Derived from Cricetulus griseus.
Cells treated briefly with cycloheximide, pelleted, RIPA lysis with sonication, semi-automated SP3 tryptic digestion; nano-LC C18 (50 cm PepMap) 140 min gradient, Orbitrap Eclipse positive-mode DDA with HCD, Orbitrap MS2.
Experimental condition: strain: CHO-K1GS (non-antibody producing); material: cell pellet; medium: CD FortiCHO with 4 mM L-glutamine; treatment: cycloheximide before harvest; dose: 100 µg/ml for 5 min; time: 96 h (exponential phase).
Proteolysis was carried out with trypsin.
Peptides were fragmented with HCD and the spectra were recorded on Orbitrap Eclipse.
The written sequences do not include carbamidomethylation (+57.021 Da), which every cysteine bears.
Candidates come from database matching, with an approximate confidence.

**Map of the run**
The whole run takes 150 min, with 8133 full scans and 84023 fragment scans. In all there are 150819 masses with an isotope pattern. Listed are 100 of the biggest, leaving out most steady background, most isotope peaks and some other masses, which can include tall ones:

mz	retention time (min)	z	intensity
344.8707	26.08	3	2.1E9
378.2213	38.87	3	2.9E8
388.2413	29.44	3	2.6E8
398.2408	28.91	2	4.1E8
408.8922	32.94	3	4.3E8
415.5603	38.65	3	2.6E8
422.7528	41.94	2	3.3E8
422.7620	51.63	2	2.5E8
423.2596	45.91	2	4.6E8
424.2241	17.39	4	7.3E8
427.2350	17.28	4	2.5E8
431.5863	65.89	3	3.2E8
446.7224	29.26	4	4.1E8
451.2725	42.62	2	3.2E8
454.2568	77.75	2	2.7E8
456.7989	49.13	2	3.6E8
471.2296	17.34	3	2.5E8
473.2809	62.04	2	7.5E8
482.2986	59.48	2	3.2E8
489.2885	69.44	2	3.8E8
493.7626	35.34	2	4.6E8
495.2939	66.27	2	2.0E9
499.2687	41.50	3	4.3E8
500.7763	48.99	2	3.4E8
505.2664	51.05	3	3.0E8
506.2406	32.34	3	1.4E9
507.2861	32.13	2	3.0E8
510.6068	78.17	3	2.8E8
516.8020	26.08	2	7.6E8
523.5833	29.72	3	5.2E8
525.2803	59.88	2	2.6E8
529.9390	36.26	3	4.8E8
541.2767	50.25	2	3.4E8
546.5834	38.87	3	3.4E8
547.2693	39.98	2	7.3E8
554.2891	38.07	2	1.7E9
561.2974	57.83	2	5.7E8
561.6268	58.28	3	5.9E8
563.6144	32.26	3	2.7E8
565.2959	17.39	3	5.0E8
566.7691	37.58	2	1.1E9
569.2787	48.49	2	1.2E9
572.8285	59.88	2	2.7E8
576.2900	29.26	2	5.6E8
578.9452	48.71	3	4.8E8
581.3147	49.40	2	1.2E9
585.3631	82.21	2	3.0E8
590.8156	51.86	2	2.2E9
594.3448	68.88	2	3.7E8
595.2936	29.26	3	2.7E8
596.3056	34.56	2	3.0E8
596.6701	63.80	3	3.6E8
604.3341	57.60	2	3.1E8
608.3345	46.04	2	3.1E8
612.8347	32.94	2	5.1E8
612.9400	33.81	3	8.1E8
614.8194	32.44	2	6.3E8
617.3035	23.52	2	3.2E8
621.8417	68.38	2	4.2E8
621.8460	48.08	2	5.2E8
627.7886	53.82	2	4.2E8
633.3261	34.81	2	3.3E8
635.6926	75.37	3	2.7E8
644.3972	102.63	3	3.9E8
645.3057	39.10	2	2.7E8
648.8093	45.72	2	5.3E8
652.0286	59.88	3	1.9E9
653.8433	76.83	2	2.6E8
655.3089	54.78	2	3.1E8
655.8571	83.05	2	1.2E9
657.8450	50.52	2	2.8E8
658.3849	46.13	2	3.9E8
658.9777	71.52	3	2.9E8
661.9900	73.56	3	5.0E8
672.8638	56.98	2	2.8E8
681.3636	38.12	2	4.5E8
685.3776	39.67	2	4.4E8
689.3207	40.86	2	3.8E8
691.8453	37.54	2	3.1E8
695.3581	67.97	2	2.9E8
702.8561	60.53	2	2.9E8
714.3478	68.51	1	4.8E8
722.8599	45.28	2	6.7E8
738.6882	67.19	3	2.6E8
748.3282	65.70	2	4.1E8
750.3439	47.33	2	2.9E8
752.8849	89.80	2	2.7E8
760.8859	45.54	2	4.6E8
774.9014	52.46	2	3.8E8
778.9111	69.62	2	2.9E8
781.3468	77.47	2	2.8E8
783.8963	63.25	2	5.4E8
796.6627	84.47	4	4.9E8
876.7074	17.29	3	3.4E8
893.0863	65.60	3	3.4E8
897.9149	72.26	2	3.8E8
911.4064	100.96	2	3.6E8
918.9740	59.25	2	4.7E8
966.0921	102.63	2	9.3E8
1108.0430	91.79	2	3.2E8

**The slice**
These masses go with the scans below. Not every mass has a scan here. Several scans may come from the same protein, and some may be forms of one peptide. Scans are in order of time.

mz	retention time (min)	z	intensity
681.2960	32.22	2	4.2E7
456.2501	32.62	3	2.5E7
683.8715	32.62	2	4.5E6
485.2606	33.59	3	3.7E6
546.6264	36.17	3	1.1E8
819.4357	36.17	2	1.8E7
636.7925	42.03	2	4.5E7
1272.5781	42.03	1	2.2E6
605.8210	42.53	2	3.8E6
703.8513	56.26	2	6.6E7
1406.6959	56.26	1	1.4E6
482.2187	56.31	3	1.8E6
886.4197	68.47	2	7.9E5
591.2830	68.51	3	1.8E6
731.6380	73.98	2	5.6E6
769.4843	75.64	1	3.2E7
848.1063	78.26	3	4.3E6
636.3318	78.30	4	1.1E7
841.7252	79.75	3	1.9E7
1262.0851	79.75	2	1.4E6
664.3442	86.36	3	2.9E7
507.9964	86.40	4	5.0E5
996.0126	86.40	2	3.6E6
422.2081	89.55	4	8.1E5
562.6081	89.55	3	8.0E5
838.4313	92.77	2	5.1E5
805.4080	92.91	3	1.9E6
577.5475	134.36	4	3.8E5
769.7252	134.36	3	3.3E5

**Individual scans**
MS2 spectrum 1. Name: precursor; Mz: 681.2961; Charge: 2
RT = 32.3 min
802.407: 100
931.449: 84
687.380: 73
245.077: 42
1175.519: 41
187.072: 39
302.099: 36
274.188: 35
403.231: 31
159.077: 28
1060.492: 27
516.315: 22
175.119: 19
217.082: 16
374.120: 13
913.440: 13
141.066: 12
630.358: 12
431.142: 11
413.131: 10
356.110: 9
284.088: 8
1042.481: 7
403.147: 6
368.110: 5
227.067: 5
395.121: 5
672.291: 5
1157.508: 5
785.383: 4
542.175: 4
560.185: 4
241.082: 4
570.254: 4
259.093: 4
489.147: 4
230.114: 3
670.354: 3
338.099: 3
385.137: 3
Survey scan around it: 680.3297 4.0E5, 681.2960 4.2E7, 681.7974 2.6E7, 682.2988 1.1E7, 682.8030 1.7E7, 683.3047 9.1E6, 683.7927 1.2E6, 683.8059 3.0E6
Peptide matches:
- GEDEEDGNLEVR	0.99
From: Dolichyl-diphosphooligosaccharide--protein glycosyltransferase subunit 1 (Rpn1, G3HID0)
Fragment annotation: 159.077 -> a2, 175.119 -> y1, 187.072 -> b2, 217.082 -> int ED-CO, 227.067 -> int ED-H2O, 241.082 -> int EE-H2O, 245.077 -> int ED, 259.093 -> int EE, 274.188 -> y2, 284.088 -> b3-H2O, 302.099 -> b3, 356.110 -> int EDE-H2O, 374.120 -> int EDE, 403.147 -> a4, 403.231 -> y3, 413.131 -> b4-H2O, 431.142 -> b4, 489.147 -> int DEED, 516.315 -> y4, 542.175 -> b5-H2O, 560.185 -> b5, 630.358 -> y5, 670.354 -> y6-NH3, 672.291 -> parent-H2O^2, 687.380 -> y6, 785.383 -> y7-NH3, 802.407 -> y7, 913.440 -> y8-H2O, 931.449 -> y8, 1042.481 -> y9-H2O, 1060.492 -> y9, 1157.508 -> y10-H2O, 1175.519 -> y10

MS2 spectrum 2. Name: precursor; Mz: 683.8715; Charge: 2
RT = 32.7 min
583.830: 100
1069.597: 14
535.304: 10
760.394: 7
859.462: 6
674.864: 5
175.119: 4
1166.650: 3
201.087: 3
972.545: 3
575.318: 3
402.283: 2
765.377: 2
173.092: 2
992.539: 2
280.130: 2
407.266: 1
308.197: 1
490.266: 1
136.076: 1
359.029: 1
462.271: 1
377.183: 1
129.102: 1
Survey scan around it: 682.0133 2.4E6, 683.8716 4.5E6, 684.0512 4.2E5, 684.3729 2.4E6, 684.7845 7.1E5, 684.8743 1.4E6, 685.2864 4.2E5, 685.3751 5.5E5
Peptide matches:
- EAPPLVNEDVKR	0.99
From: Dolichyl-diphosphooligosaccharide--protein glycosyltransferase subunit 1 (Rpn1, G3HID0)
Fragment annotation: 173.092 -> a2, 175.119 -> y1, 201.087 -> b2, 280.130 -> b3-H2O, 308.197 -> int PPL, 377.183 -> b4-H2O, 402.283 -> y3, 407.266 -> int PPLV, 490.266 -> b5-H2O, 535.304 -> y9^2, 575.318 -> y10-NH3^2, 583.830 -> y10^2, 674.864 -> parent-H2O^2, 760.394 -> y6, 859.462 -> y7, 972.545 -> y8, 1069.597 -> y9, 1166.650 -> y10

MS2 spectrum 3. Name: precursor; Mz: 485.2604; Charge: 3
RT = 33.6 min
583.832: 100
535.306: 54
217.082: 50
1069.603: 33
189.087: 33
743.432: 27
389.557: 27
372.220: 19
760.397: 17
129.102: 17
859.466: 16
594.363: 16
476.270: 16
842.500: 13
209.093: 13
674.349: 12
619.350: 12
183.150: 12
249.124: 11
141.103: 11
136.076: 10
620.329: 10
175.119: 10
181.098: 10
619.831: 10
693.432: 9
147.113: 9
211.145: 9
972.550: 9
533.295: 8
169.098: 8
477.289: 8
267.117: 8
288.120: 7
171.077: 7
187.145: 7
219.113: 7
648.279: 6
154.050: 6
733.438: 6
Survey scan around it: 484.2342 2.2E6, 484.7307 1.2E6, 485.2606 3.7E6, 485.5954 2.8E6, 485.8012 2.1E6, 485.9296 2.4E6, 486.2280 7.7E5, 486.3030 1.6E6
Relative to scan 2, this peptide measures about 87.03 Da heavier. Recurring here: that scan's y1, y6, y7, y8, y9, y9^2 and y10^2. Shifted by that mass: scan 2's b2 to 288.120 (b3 here).
Peptide matches:
- SEAPPLVNEDVKR	0.99
From: Dolichyl-diphosphooligosaccharide--protein glycosyltransferase subunit 1 (Rpn1, G3HID0)
Fragment annotation: 141.103 -> int AP-CO, 169.098 -> int AP, 175.119 -> y1, 183.150 -> int PL-CO, 189.087 -> a2, 211.145 -> int PL, 217.082 -> b2, 288.120 -> b3, 389.557 -> y10^3, 535.306 -> y9^2, 583.832 -> y10^2, 619.350 -> y11^2, 760.397 -> y6, 859.466 -> y7, 972.550 -> y8, 1069.603 -> y9

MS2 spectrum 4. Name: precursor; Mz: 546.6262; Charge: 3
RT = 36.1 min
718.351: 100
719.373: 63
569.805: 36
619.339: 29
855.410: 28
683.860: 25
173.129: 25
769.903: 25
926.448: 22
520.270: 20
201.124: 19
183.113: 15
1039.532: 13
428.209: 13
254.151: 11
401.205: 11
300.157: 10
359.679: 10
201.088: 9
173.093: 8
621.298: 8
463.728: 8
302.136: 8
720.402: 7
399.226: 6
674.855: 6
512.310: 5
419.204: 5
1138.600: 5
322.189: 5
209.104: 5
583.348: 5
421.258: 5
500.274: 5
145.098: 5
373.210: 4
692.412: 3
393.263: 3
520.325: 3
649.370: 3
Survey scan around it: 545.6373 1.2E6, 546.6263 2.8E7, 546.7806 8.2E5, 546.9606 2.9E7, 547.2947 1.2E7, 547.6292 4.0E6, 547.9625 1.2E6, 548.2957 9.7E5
Peptide matches:
- VTAEVVLAHPGGGSTSR	0.99
From: Dolichyl-diphosphooligosaccharide--protein glycosyltransferase subunit 1 (Rpn1, G3HID0)
Fragment annotation: 145.098 -> int TA-CO, 173.093 -> int TA, 173.129 -> a2, 183.113 -> b2-H2O, 201.088 -> int AE, 201.124 -> b2, 209.104 -> int AH, 254.151 -> b3-H2O, 300.157 -> int AEV, 302.136 -> int TAE, 322.189 -> int LAH, 359.679 -> y8^2, 373.210 -> a4, 399.226 -> int AEVV, 401.205 -> b4, 419.204 -> y9-H2O^2, 421.258 -> int VLAH, 428.209 -> y9^2, 463.728 -> y10^2, 500.274 -> b5, 520.270 -> y11^2, 569.805 -> y12^2, 619.339 -> y13^2, 621.298 -> y7, 674.855 -> y14-H2O^2, 683.860 -> y14^2, 718.351 -> y8, 719.373 -> y15^2, 769.903 -> y16^2, 855.410 -> y9, 926.448 -> y10, 1039.532 -> y11, 1138.600 -> y12

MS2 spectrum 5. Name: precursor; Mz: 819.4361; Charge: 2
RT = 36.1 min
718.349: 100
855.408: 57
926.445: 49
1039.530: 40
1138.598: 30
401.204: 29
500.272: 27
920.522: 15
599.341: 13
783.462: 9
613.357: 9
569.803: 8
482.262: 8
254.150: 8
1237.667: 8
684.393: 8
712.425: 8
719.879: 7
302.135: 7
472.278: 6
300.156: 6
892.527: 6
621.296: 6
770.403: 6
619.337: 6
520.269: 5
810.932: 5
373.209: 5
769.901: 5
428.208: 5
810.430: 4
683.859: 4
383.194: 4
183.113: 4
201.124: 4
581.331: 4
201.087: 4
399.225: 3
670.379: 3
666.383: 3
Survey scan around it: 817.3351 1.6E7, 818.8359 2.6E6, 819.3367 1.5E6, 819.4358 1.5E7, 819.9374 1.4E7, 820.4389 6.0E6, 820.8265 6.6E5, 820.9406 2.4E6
Same neutral mass as scan 4, at another charge and at about the same time. Recurring here: scan 4's y10, y11, y11^2, y12, y12^2, y13^2, y14^2 and y16^2.
Peptide matches:
- VTAEVVLAHPGGGSTSR	0.99
From: Dolichyl-diphosphooligosaccharide--protein glycosyltransferase subunit 1 (Rpn1, G3HID0)
Fragment annotation: 183.113 -> b2-H2O, 201.087 -> int AE, 201.124 -> b2, 254.150 -> b3-H2O, 300.156 -> int AEV, 302.135 -> int TAE, 373.209 -> a4, 383.194 -> b4-H2O, 399.225 -> int AEVV, 401.204 -> b4, 428.208 -> y9^2, 472.278 -> a5, 482.262 -> b5-H2O, 500.272 -> b5, 520.269 -> y11^2, 569.803 -> y12^2, 581.331 -> b6-H2O, 599.341 -> b6, 619.337 -> y13^2, 621.296 -> y7, 683.859 -> y14^2, 712.425 -> b7, 718.349 -> y8, 769.901 -> y16^2, 770.403 -> y16^2 isotope, 783.462 -> b8, 810.430 -> parent-H2O^2, 810.932 -> parent-H2O^2 isotope, 855.408 -> y9, 892.527 -> a9, 920.522 -> b9, 926.445 -> y10, 1039.530 -> y11, 1138.598 -> y12, 1237.667 -> y13

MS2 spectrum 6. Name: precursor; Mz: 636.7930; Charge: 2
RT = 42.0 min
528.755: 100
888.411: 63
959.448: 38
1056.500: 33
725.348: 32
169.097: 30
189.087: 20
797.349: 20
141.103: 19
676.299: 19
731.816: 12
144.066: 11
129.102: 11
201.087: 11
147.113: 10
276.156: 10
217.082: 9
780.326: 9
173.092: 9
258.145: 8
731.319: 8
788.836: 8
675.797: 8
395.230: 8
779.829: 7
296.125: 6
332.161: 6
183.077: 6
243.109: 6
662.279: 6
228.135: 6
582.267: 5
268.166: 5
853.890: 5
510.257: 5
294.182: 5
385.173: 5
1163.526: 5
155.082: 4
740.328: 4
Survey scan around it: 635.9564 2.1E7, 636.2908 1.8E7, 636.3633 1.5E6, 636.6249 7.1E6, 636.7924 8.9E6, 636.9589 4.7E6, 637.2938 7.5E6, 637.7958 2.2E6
Peptide matches:
- DTPAYSQDTFK	0.99
From: Dolichyl-diphosphooligosaccharide--protein glycosyltransferase subunit 1 (Rpn1, G3HID0)
Fragment annotation: 129.102 -> y1-H2O, 141.103 -> int PA-CO, 147.113 -> y1, 169.097 -> int PA, 189.087 -> a2, 217.082 -> b2, 294.182 -> y2, 296.125 -> b3-H2O, 332.161 -> int PAY, 385.173 -> b4, 395.230 -> y3, 510.257 -> y4, 528.755 -> y9^2, 662.279 -> int PAYSQD, 725.348 -> y6, 888.411 -> y7, 959.448 -> y8, 1056.500 -> y9

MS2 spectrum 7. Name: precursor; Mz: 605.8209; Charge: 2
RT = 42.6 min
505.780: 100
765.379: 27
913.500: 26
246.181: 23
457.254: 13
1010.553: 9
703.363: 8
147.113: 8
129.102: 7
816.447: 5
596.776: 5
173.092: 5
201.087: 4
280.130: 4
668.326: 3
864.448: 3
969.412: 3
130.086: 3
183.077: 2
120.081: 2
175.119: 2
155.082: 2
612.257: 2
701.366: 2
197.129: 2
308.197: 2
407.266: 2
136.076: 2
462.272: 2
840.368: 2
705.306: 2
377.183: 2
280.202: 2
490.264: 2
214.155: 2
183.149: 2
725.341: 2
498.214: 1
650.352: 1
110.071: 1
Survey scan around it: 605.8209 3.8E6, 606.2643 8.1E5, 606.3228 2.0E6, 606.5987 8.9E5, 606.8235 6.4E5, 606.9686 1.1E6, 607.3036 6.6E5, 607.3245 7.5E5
Compared with scan 2, the neutral mass is about 156.10 Da lighter. Recurring here: that scan's b2. Moved by the same mass, divided by the ion's charge: that scan's y3 to 246.181 (y2 here), y7 to 703.363 (y6 here), y8 to 816.447 (y7 here), y9 to 913.500 (y8 here), y9^2 to 457.254 (y8^2 here).
Peptide matches:
- EAPPLVNEDVK	0.99
From: Dolichyl-diphosphooligosaccharide--protein glycosyltransferase subunit 1 (Rpn1, G3HID0)
Fragment annotation: 129.102 -> y1-H2O, 130.086 -> y1-NH3, 147.113 -> y1, 173.092 -> a2, 183.077 -> b2-H2O, 201.087 -> b2, 246.181 -> y2, 280.130 -> b3-H2O, 308.197 -> int PPL, 377.183 -> b4-H2O, 407.266 -> int PPLV, 457.254 -> y8^2, 490.264 -> b5-H2O, 505.780 -> y9^2, 650.352 -> int PPLVNE, 668.326 -> int PLVNED, 703.363 -> y6, 816.447 -> y7, 913.500 -> y8, 1010.553 -> y9

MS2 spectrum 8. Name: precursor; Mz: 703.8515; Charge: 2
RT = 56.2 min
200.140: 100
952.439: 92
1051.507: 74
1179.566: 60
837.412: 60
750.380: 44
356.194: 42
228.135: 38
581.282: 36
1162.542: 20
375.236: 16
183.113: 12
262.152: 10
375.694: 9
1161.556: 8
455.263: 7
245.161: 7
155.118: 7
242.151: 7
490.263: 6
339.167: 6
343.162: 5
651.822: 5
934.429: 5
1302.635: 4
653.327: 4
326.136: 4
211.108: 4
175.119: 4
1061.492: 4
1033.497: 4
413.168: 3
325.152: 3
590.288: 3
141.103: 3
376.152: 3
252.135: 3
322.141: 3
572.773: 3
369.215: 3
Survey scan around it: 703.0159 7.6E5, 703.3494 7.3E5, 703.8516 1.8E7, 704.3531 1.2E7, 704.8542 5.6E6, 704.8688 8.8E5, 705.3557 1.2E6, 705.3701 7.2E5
Peptide matches:
- NIQVDSPYDISR	0.99
From: Dolichyl-diphosphooligosaccharide--protein glycosyltransferase subunit 1 (Rpn1, G3HID0)
Fragment annotation: 175.119 -> y1, 200.140 -> a2, 211.108 -> b2-NH3, 228.135 -> b2, 242.151 -> int IQ, 262.152 -> y2, 339.167 -> b3-NH3, 343.162 -> int QVD, 356.194 -> b3, 375.236 -> y3, 375.694 -> y6^2, 376.152 -> int PYD, 455.263 -> b4, 490.263 -> y4, 581.282 -> y10-H2O^2, 590.288 -> y10^2, 653.327 -> y5, 750.380 -> y6, 837.412 -> y7, 934.429 -> y8-H2O, 952.439 -> y8, 1033.497 -> y9-H2O, 1051.507 -> y9, 1161.556 -> y10-H2O, 1162.542 -> y10-NH3, 1179.566 -> y10

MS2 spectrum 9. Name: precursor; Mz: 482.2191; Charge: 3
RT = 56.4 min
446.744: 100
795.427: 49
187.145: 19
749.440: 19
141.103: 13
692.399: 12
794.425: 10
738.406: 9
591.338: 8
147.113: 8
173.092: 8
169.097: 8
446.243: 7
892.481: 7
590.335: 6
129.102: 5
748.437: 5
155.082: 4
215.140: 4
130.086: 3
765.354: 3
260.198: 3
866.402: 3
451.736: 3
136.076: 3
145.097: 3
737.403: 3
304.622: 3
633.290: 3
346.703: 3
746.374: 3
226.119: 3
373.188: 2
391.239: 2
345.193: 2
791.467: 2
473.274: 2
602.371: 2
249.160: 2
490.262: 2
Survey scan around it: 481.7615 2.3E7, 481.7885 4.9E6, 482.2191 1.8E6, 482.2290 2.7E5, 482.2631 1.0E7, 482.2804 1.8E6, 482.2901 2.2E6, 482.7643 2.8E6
Peptide matches:
- NIQVDSPYDISR + a calcium ion in place of two protons (+37.947 Da) (site open)	0.40
From: Dolichyl-diphosphooligosaccharide--protein glycosyltransferase subunit 1 (Rpn1, G3HID0), if the peptide is right
Fragment annotation: 136.076 -> Imm-Y, 490.262 -> y4

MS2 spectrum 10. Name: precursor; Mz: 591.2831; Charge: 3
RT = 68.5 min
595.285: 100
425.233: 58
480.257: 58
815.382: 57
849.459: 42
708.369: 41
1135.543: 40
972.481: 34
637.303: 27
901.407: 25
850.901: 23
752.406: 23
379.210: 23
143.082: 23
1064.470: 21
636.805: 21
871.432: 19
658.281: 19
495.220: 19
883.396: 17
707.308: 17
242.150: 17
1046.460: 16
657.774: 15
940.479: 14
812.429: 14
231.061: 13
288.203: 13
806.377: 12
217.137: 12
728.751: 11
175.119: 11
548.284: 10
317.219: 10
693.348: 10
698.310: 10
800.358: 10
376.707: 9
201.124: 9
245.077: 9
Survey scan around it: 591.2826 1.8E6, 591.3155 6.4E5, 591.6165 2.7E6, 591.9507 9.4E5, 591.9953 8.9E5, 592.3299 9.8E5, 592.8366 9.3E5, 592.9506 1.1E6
Peptide matches:
- AADELHYTYLDTFGR	0.99
From: Dolichyl-diphosphooligosaccharide--protein glycosyltransferase subunit 1 (Rpn1, G3HID0)
Fragment annotation: 143.082 -> b2, 175.119 -> y1, 245.077 -> int DE, 379.210 -> y3, 480.257 -> y4, 495.220 -> int DELH, 595.285 -> y5, 636.805 -> y10^2, 637.303 -> y10^2 isotope, 693.348 -> y11^2, 708.369 -> y6, 800.358 -> b7, 806.377 -> y13-H2O^2, 815.382 -> y13^2, 850.901 -> y14^2, 871.432 -> y7, 883.396 -> b8-H2O, 901.407 -> b8, 972.481 -> y8, 1046.460 -> b9-H2O, 1064.470 -> b9, 1135.543 -> y9

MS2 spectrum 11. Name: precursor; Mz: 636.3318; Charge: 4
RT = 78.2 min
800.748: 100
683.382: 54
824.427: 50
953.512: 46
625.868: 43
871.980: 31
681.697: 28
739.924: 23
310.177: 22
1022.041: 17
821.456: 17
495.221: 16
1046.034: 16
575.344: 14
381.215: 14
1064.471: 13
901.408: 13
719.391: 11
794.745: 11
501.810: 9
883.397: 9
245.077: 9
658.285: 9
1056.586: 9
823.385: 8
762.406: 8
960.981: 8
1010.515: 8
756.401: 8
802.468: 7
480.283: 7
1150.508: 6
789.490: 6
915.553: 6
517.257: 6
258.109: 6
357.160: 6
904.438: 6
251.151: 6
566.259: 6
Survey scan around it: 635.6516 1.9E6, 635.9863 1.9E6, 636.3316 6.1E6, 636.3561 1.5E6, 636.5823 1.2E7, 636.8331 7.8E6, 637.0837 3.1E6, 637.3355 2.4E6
Relative to scan 10, the neutral mass is about 770.47 Da heavier. The peaks in common include that scan's b8 and b9. Moved by the same mass, divided by the ion's charge: that scan's y10^2 to 1022.041 (y17^2 here).
Peptide matches:
- AADELHYTYLDTFGRPVIVAYK	0.99
From: Dolichyl-diphosphooligosaccharide--protein glycosyltransferase subunit 1 (Rpn1, G3HID0)
Fragment annotation: 245.077 -> int DE, 251.151 -> int LH, 258.109 -> b3, 310.177 -> y2, 381.215 -> y3, 480.283 -> y4, 495.221 -> int DELH, 501.810 -> y9^2, 575.344 -> y10^2, 625.868 -> y11^2, 681.697 -> y17^3, 683.382 -> y12^2, 719.391 -> y18^3, 739.924 -> y13^2, 762.406 -> y19^3, 789.490 -> y7, 800.748 -> y20^3, 821.456 -> y14^2, 824.427 -> y21^3, 871.980 -> y15^2, 883.397 -> b8-H2O, 901.408 -> b8, 953.512 -> y16^2, 1022.041 -> y17^2, 1064.471 -> b9

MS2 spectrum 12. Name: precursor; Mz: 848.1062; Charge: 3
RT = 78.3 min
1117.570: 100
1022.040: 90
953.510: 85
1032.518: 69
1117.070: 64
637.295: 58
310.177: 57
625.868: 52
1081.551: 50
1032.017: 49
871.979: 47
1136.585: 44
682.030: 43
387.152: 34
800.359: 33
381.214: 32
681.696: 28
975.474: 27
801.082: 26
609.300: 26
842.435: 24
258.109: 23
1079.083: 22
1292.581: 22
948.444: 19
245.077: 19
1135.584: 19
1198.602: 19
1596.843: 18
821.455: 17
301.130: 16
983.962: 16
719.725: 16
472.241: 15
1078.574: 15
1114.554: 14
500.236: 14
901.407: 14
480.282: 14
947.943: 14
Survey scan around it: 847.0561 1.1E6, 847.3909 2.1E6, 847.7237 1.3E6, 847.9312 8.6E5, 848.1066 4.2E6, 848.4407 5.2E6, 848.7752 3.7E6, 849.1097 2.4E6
The same neutral mass as scan 11, at another charge and at about the same time. Shared peaks include that scan's y2, y3, y4, y11^2, y14^2, y15^2, y16^2 and y17^2.
Peptide matches:
- AADELHYTYLDTFGRPVIVAYK	0.99
From: Dolichyl-diphosphooligosaccharide--protein glycosyltransferase subunit 1 (Rpn1, G3HID0)
Fragment annotation: 245.077 -> int DE, 258.109 -> b3, 301.130 -> int HY, 310.177 -> y2, 381.214 -> y3, 387.152 -> b4, 472.241 -> a5, 480.282 -> y4, 500.236 -> b5, 609.300 -> a6, 625.868 -> y11^2, 637.295 -> b6, 800.359 -> b7, 821.455 -> y14^2, 842.435 -> parent-NH3^3, 871.979 -> y15^2, 901.407 -> b8, 953.510 -> y16^2, 975.474 -> b17^2, 1022.040 -> y17^2, 1032.017 -> b18^2, 1032.518 -> b18^2 isotope, 1078.574 -> y18^2, 1079.083 -> y18^2 isotope, 1081.551 -> b19^2, 1117.070 -> b20^2, 1117.570 -> b20^2 isotope, 1198.602 -> b21^2, 1292.581 -> b11

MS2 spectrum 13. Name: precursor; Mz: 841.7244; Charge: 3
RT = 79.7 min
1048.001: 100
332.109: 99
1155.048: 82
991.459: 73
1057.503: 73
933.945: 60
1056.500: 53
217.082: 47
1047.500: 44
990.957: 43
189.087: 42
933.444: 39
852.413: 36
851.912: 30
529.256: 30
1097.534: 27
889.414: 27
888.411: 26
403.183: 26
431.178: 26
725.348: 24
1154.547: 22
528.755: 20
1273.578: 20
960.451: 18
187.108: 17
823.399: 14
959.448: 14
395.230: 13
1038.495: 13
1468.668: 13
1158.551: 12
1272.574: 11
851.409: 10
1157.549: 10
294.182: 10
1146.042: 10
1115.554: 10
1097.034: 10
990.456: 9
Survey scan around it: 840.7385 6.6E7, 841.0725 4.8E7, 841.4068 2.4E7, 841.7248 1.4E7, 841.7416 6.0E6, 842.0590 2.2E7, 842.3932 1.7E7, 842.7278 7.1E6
Compared with scan 6, this peptide measures about 1250.58 Da heavier. The peaks in common include scan 6's y2, y3, y6, y7, y8, y9 and y9^2.
Peptide matches:
- SEDVLDYGPFKDTPAYSQDTFK	0.99
From: Dolichyl-diphosphooligosaccharide--protein glycosyltransferase subunit 1 (Rpn1, G3HID0)
Fragment annotation: 189.087 -> a2, 217.082 -> b2, 294.182 -> y2, 332.109 -> b3, 395.230 -> y3, 403.183 -> a4, 431.178 -> b4, 528.755 -> y9^2, 725.348 -> y6, 851.409 -> y15^2, 888.411 -> y7, 889.414 -> y7 isotope, 959.448 -> y8, 990.456 -> y17^2, 1038.495 -> y9-H2O, 1056.500 -> y9, 1157.549 -> y10, 1158.551 -> y10 isotope, 1272.574 -> y11

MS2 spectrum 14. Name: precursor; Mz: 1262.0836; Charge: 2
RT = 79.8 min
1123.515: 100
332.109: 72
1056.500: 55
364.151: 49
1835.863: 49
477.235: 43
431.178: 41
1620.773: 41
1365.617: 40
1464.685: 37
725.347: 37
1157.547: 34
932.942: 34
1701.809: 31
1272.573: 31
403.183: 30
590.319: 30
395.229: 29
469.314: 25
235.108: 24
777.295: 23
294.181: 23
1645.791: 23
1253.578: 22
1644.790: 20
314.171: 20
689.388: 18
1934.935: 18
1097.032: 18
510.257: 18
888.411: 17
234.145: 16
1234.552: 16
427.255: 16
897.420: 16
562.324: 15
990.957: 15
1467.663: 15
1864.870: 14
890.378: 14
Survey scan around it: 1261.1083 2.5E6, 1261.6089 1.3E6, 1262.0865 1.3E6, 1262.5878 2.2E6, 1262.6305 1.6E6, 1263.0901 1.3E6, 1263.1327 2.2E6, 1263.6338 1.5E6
The same neutral mass as scan 13, in a different charge state and at about the same time. Shared peaks include that scan's b4, y2, y3, y6, y7, y9, y10 and y11.
Peptide matches:
- SEDVLDYGPFKDTPAYSQDTFK	0.99
From: Dolichyl-diphosphooligosaccharide--protein glycosyltransferase subunit 1 (Rpn1, G3HID0)
Fragment annotation: 294.181 -> y2, 332.109 -> b3, 395.229 -> y3, 403.183 -> a4, 431.178 -> b4, 510.257 -> y4, 725.347 -> y6, 888.411 -> y7, 932.942 -> y16^2, 1056.500 -> y9, 1157.547 -> y10, 1253.578 -> parent-NH3^2, 1272.573 -> y11, 1467.663 -> b13, 1644.790 -> y14, 1645.791 -> y14 isotope, 1701.809 -> y15, 1864.870 -> y16
Probable co-eluting peptide: YAELLVSQGVVNQPEYEEEISK (2+), giving 234.145 -> y2, 235.108 -> b2, 364.151 -> b3, 477.235 -> b4, 590.319 -> b5, 689.388 -> b6, 897.420 -> y7, 1123.515 -> y9, 1365.617 -> y11, 1464.685 -> y12, 1620.773 -> y14, 1835.863 -> y16, 1934.935 -> y17

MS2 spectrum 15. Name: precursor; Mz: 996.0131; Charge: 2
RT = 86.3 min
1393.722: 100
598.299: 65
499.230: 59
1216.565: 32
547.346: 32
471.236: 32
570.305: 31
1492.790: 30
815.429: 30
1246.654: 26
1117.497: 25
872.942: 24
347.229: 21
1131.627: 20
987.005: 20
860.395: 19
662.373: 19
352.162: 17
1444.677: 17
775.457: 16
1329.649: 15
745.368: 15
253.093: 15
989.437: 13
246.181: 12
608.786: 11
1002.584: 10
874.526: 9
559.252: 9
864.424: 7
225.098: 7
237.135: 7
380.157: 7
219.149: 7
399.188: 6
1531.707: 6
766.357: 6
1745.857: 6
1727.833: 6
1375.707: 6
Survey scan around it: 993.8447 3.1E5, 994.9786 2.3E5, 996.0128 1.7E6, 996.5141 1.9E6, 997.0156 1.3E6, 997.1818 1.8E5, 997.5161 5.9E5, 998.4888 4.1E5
Peptide matches:
- FVDHVFDEQVIDSLTVK	0.99
From: Dolichyl-diphosphooligosaccharide--protein glycosyltransferase subunit 1 (Rpn1, G3HID0)
Fragment annotation: 219.149 -> a2, 225.098 -> int DH-CO, 237.135 -> int HV, 246.181 -> y2, 253.093 -> int DH, 347.229 -> y3, 352.162 -> int VDH, 471.236 -> a4, 499.230 -> b4, 547.346 -> y5, 559.252 -> b9^2, 570.305 -> a5, 598.299 -> b5, 608.786 -> b10^2, 662.373 -> y6, 745.368 -> b6, 766.357 -> b13^2, 775.457 -> y7, 815.429 -> y14^2, 860.395 -> b7, 864.424 -> b15-H2O^2, 872.942 -> y15^2, 874.526 -> y8, 987.005 -> parent-H2O^2, 989.437 -> b8, 1002.584 -> y9, 1117.497 -> b9, 1131.627 -> y10, 1216.565 -> b10, 1246.654 -> y11, 1329.649 -> b11, 1375.707 -> y12-H2O, 1393.722 -> y12, 1444.677 -> b12, 1492.790 -> y13, 1531.707 -> b13, 1727.833 -> b15-H2O

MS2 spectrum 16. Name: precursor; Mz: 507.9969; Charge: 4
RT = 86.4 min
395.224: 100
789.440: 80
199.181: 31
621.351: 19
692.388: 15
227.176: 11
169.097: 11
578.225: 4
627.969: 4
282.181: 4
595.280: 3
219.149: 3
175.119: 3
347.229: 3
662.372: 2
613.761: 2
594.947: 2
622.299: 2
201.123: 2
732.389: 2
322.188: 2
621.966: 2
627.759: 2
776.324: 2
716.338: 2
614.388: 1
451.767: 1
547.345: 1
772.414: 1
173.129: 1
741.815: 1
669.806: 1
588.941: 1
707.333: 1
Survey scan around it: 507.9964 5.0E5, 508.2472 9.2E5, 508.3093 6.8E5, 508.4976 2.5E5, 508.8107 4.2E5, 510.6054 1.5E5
Peptide matches:
- FVDHVFDEQVIDSLTVK + a calcium ion in place of two protons (+37.947 Da) (site open)	0.40
From: Dolichyl-diphosphooligosaccharide--protein glycosyltransferase subunit 1 (Rpn1, G3HID0), if the peptide is right
Fragment annotation: 219.149 -> a2, 347.229 -> y3, 547.345 -> y5, 578.225 -> b9^2, 594.947 -> y15^3, 595.280 -> y15^3 isotope, 627.759 -> b10^2, 627.969 -> y16^3, 662.372 -> y6, 707.333 -> y12-H2O^2, 716.338 -> y12^2, 741.815 -> b12^2, 776.324 -> b13-H2O^2

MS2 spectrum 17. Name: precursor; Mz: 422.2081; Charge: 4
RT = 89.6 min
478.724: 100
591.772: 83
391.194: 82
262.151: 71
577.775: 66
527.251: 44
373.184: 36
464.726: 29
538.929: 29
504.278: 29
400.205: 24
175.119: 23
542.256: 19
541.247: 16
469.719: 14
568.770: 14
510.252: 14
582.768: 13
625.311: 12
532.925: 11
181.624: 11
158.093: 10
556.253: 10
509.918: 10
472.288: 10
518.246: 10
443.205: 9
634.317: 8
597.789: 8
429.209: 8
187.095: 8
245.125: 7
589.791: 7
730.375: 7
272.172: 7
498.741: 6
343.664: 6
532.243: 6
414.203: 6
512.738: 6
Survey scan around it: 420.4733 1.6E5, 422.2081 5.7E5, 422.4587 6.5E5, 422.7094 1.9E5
Peptide matches:
- ASSFVLALEPELESR with a calcium ion in place of two protons (+37.947 Da); the site is not settled	0.90
From: Dolichyl-diphosphooligosaccharide--protein glycosyltransferase subunit 1 (Rpn1, G3HID0)
Fragment annotation: 158.093 -> y1-NH3, 175.119 -> y1, 187.095 -> y3-H2O^2, 245.125 -> y2-NH3, 262.151 -> y2, 373.184 -> y3-H2O, 391.194 -> y3, 504.278 -> y4, 532.243 -> y9-H2O^2, 541.247 -> y9^2, 597.789 -> y10^2, 730.375 -> y6

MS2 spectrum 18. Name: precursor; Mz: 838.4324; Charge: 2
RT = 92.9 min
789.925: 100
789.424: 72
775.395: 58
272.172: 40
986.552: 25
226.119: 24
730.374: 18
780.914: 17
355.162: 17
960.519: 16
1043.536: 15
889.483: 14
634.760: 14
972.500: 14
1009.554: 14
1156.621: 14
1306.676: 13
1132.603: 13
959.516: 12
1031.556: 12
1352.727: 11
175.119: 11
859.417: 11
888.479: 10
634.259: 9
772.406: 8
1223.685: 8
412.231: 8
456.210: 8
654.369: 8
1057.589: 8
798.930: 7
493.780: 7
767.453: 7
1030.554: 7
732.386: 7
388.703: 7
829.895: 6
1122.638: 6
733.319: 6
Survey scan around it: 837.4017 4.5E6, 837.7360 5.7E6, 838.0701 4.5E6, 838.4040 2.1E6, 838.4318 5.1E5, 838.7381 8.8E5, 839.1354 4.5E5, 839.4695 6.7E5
Peptide matches:
- AS[Formyl]SFVLALEPELESR	0.15
- ASS[Formyl]FVLALEPELESR	0.15
- [Formyl]-ASSFVLALEPELESR	0.10
The doubt is over which residue is modified.
From: Dolichyl-diphosphooligosaccharide--protein glycosyltransferase subunit 1 (Rpn1, G3HID0), if the peptide is right
Fragment annotation under the best match: 175.119 -> y1, 730.374 -> y6, 859.417 -> y7, 972.500 -> y8, 1043.536 -> b10, 1156.621 -> y10

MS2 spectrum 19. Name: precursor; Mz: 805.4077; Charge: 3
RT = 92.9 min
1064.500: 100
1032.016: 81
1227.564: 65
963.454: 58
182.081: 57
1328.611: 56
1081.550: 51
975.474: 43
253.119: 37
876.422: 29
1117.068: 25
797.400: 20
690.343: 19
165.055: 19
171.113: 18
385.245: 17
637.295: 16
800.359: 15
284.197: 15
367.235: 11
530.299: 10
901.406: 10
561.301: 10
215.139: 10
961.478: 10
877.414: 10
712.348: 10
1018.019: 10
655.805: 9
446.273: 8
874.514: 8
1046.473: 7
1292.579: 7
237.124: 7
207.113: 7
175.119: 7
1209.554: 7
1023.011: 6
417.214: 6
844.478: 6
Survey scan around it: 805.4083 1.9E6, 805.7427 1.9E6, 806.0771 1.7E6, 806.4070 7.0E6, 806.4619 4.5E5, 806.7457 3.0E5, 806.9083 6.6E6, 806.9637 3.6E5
Relative to scan 12, this peptide measures about 128.10 Da lighter. Recurring here: scan 12's b6, b7, b8, b11, b17^2, b18^2, b19^2 and b20^2. Moved by the same mass: scan 12's y2 to 182.081 (y1 here), y3 to 253.119 (y2 here).
Peptide matches:
- AADELHYTYLDTFGRPVIVAY	0.99
From: Dolichyl-diphosphooligosaccharide--protein glycosyltransferase subunit 1 (Rpn1, G3HID0)
Fragment annotation: 171.113 -> int VA, 182.081 -> y1, 253.119 -> y2, 284.197 -> int IVA, 637.295 -> b6, 800.359 -> b7, 874.514 -> y8, 877.414 -> b15^2, 901.406 -> b8, 975.474 -> b17^2, 1023.011 -> b18-H2O^2, 1032.016 -> b18^2, 1081.550 -> b19^2, 1117.068 -> b20^2, 1292.579 -> b11

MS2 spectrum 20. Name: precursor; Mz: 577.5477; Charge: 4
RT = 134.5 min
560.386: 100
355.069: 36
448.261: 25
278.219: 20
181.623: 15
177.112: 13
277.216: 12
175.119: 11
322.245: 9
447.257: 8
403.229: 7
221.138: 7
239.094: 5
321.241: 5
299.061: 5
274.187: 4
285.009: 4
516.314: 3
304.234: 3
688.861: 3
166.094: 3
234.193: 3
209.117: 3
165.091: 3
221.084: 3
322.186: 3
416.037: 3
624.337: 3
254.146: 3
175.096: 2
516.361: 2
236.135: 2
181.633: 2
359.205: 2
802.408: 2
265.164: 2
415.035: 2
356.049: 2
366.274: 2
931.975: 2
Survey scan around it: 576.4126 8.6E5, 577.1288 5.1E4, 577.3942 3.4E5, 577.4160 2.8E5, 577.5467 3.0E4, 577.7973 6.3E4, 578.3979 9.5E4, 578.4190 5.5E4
Compared with scan 1, this peptide measures about 945.58 Da heavier. Shared peaks include scan 1's y1, y2, y3, y4 and y7.
Peptide matches:
- LAHLGVQVKGEDEEDGNLEVR	0.90
From: Dolichyl-diphosphooligosaccharide--protein glycosyltransferase subunit 1 (Rpn1, G3HID0)
Fragment annotation: 175.119 -> y1, 274.187 -> y2, 322.186 -> b3, 403.229 -> y3, 516.314 -> y4, 624.337 -> b12^2, 688.861 -> b13^2, 802.408 -> y7

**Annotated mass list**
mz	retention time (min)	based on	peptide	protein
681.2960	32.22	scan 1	GEDEEDGNLEVR	Rpn1
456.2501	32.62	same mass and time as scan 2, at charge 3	EAPPLVNEDVKR	Rpn1
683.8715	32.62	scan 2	EAPPLVNEDVKR	Rpn1
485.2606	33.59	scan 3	SEAPPLVNEDVKR	Rpn1
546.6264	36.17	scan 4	VTAEVVLAHPGGGSTSR	Rpn1
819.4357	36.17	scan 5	VTAEVVLAHPGGGSTSR	Rpn1
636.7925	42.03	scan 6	DTPAYSQDTFK	Rpn1
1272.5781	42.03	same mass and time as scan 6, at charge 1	DTPAYSQDTFK	Rpn1
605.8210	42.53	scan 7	EAPPLVNEDVK	Rpn1
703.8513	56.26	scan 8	NIQVDSPYDISR	Rpn1
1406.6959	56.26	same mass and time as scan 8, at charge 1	NIQVDSPYDISR	Rpn1
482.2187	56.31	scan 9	NIQVDSPYDISR + a calcium ion in place of two protons (+37.947 Da) (site open) (only a guess)	Rpn1, if the peptide is right
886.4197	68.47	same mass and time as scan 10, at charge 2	AADELHYTYLDTFGR	Rpn1
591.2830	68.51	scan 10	AADELHYTYLDTFGR	Rpn1
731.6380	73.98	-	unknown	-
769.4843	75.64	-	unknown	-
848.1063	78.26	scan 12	AADELHYTYLDTFGRPVIVAYK	Rpn1
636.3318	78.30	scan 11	AADELHYTYLDTFGRPVIVAYK	Rpn1
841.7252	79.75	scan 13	SEDVLDYGPFKDTPAYSQDTFK	Rpn1
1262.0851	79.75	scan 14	SEDVLDYGPFKDTPAYSQDTFK	Rpn1
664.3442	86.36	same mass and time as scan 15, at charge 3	FVDHVFDEQVIDSLTVK	Rpn1
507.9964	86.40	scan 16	FVDHVFDEQVIDSLTVK and a calcium ion in place of two protons (+37.947 Da), position not fixed by the fragments (only a guess)	Rpn1, if the peptide is right
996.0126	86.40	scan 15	FVDHVFDEQVIDSLTVK	Rpn1
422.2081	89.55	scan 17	ASSFVLALEPELESR with a calcium ion in place of two protons (+37.947 Da) (unlocalised)	Rpn1
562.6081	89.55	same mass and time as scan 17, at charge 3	ASSFVLALEPELESR with a calcium ion in place of two protons (+37.947 Da) (unlocalised)	Rpn1
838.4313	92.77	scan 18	AS[Formyl]SFVLALEPELESR (only a guess)	Rpn1, if the peptide is right
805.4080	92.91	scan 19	AADELHYTYLDTFGRPVIVAY	Rpn1
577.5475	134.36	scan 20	LAHLGVQVKGEDEEDGNLEVR	Rpn1
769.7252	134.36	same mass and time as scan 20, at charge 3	LAHLGVQVKGEDEEDGNLEVR	Rpn1

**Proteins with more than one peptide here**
- Scans 1, 2, 3, 4, 5, 6, 7, 8, 10, 11, 12, 13, 14, 15, 17, 19 and 20: 14 peptides of Dolichyl-diphosphooligosaccharide--protein glycosyltransferase subunit 1 (Rpn1, G3HID0). These scans cover residues 28-40, 51-103, 196-217, 357-373 and 382-415 of its 609 residues. Scans 9, 16 and 18 may belong here too.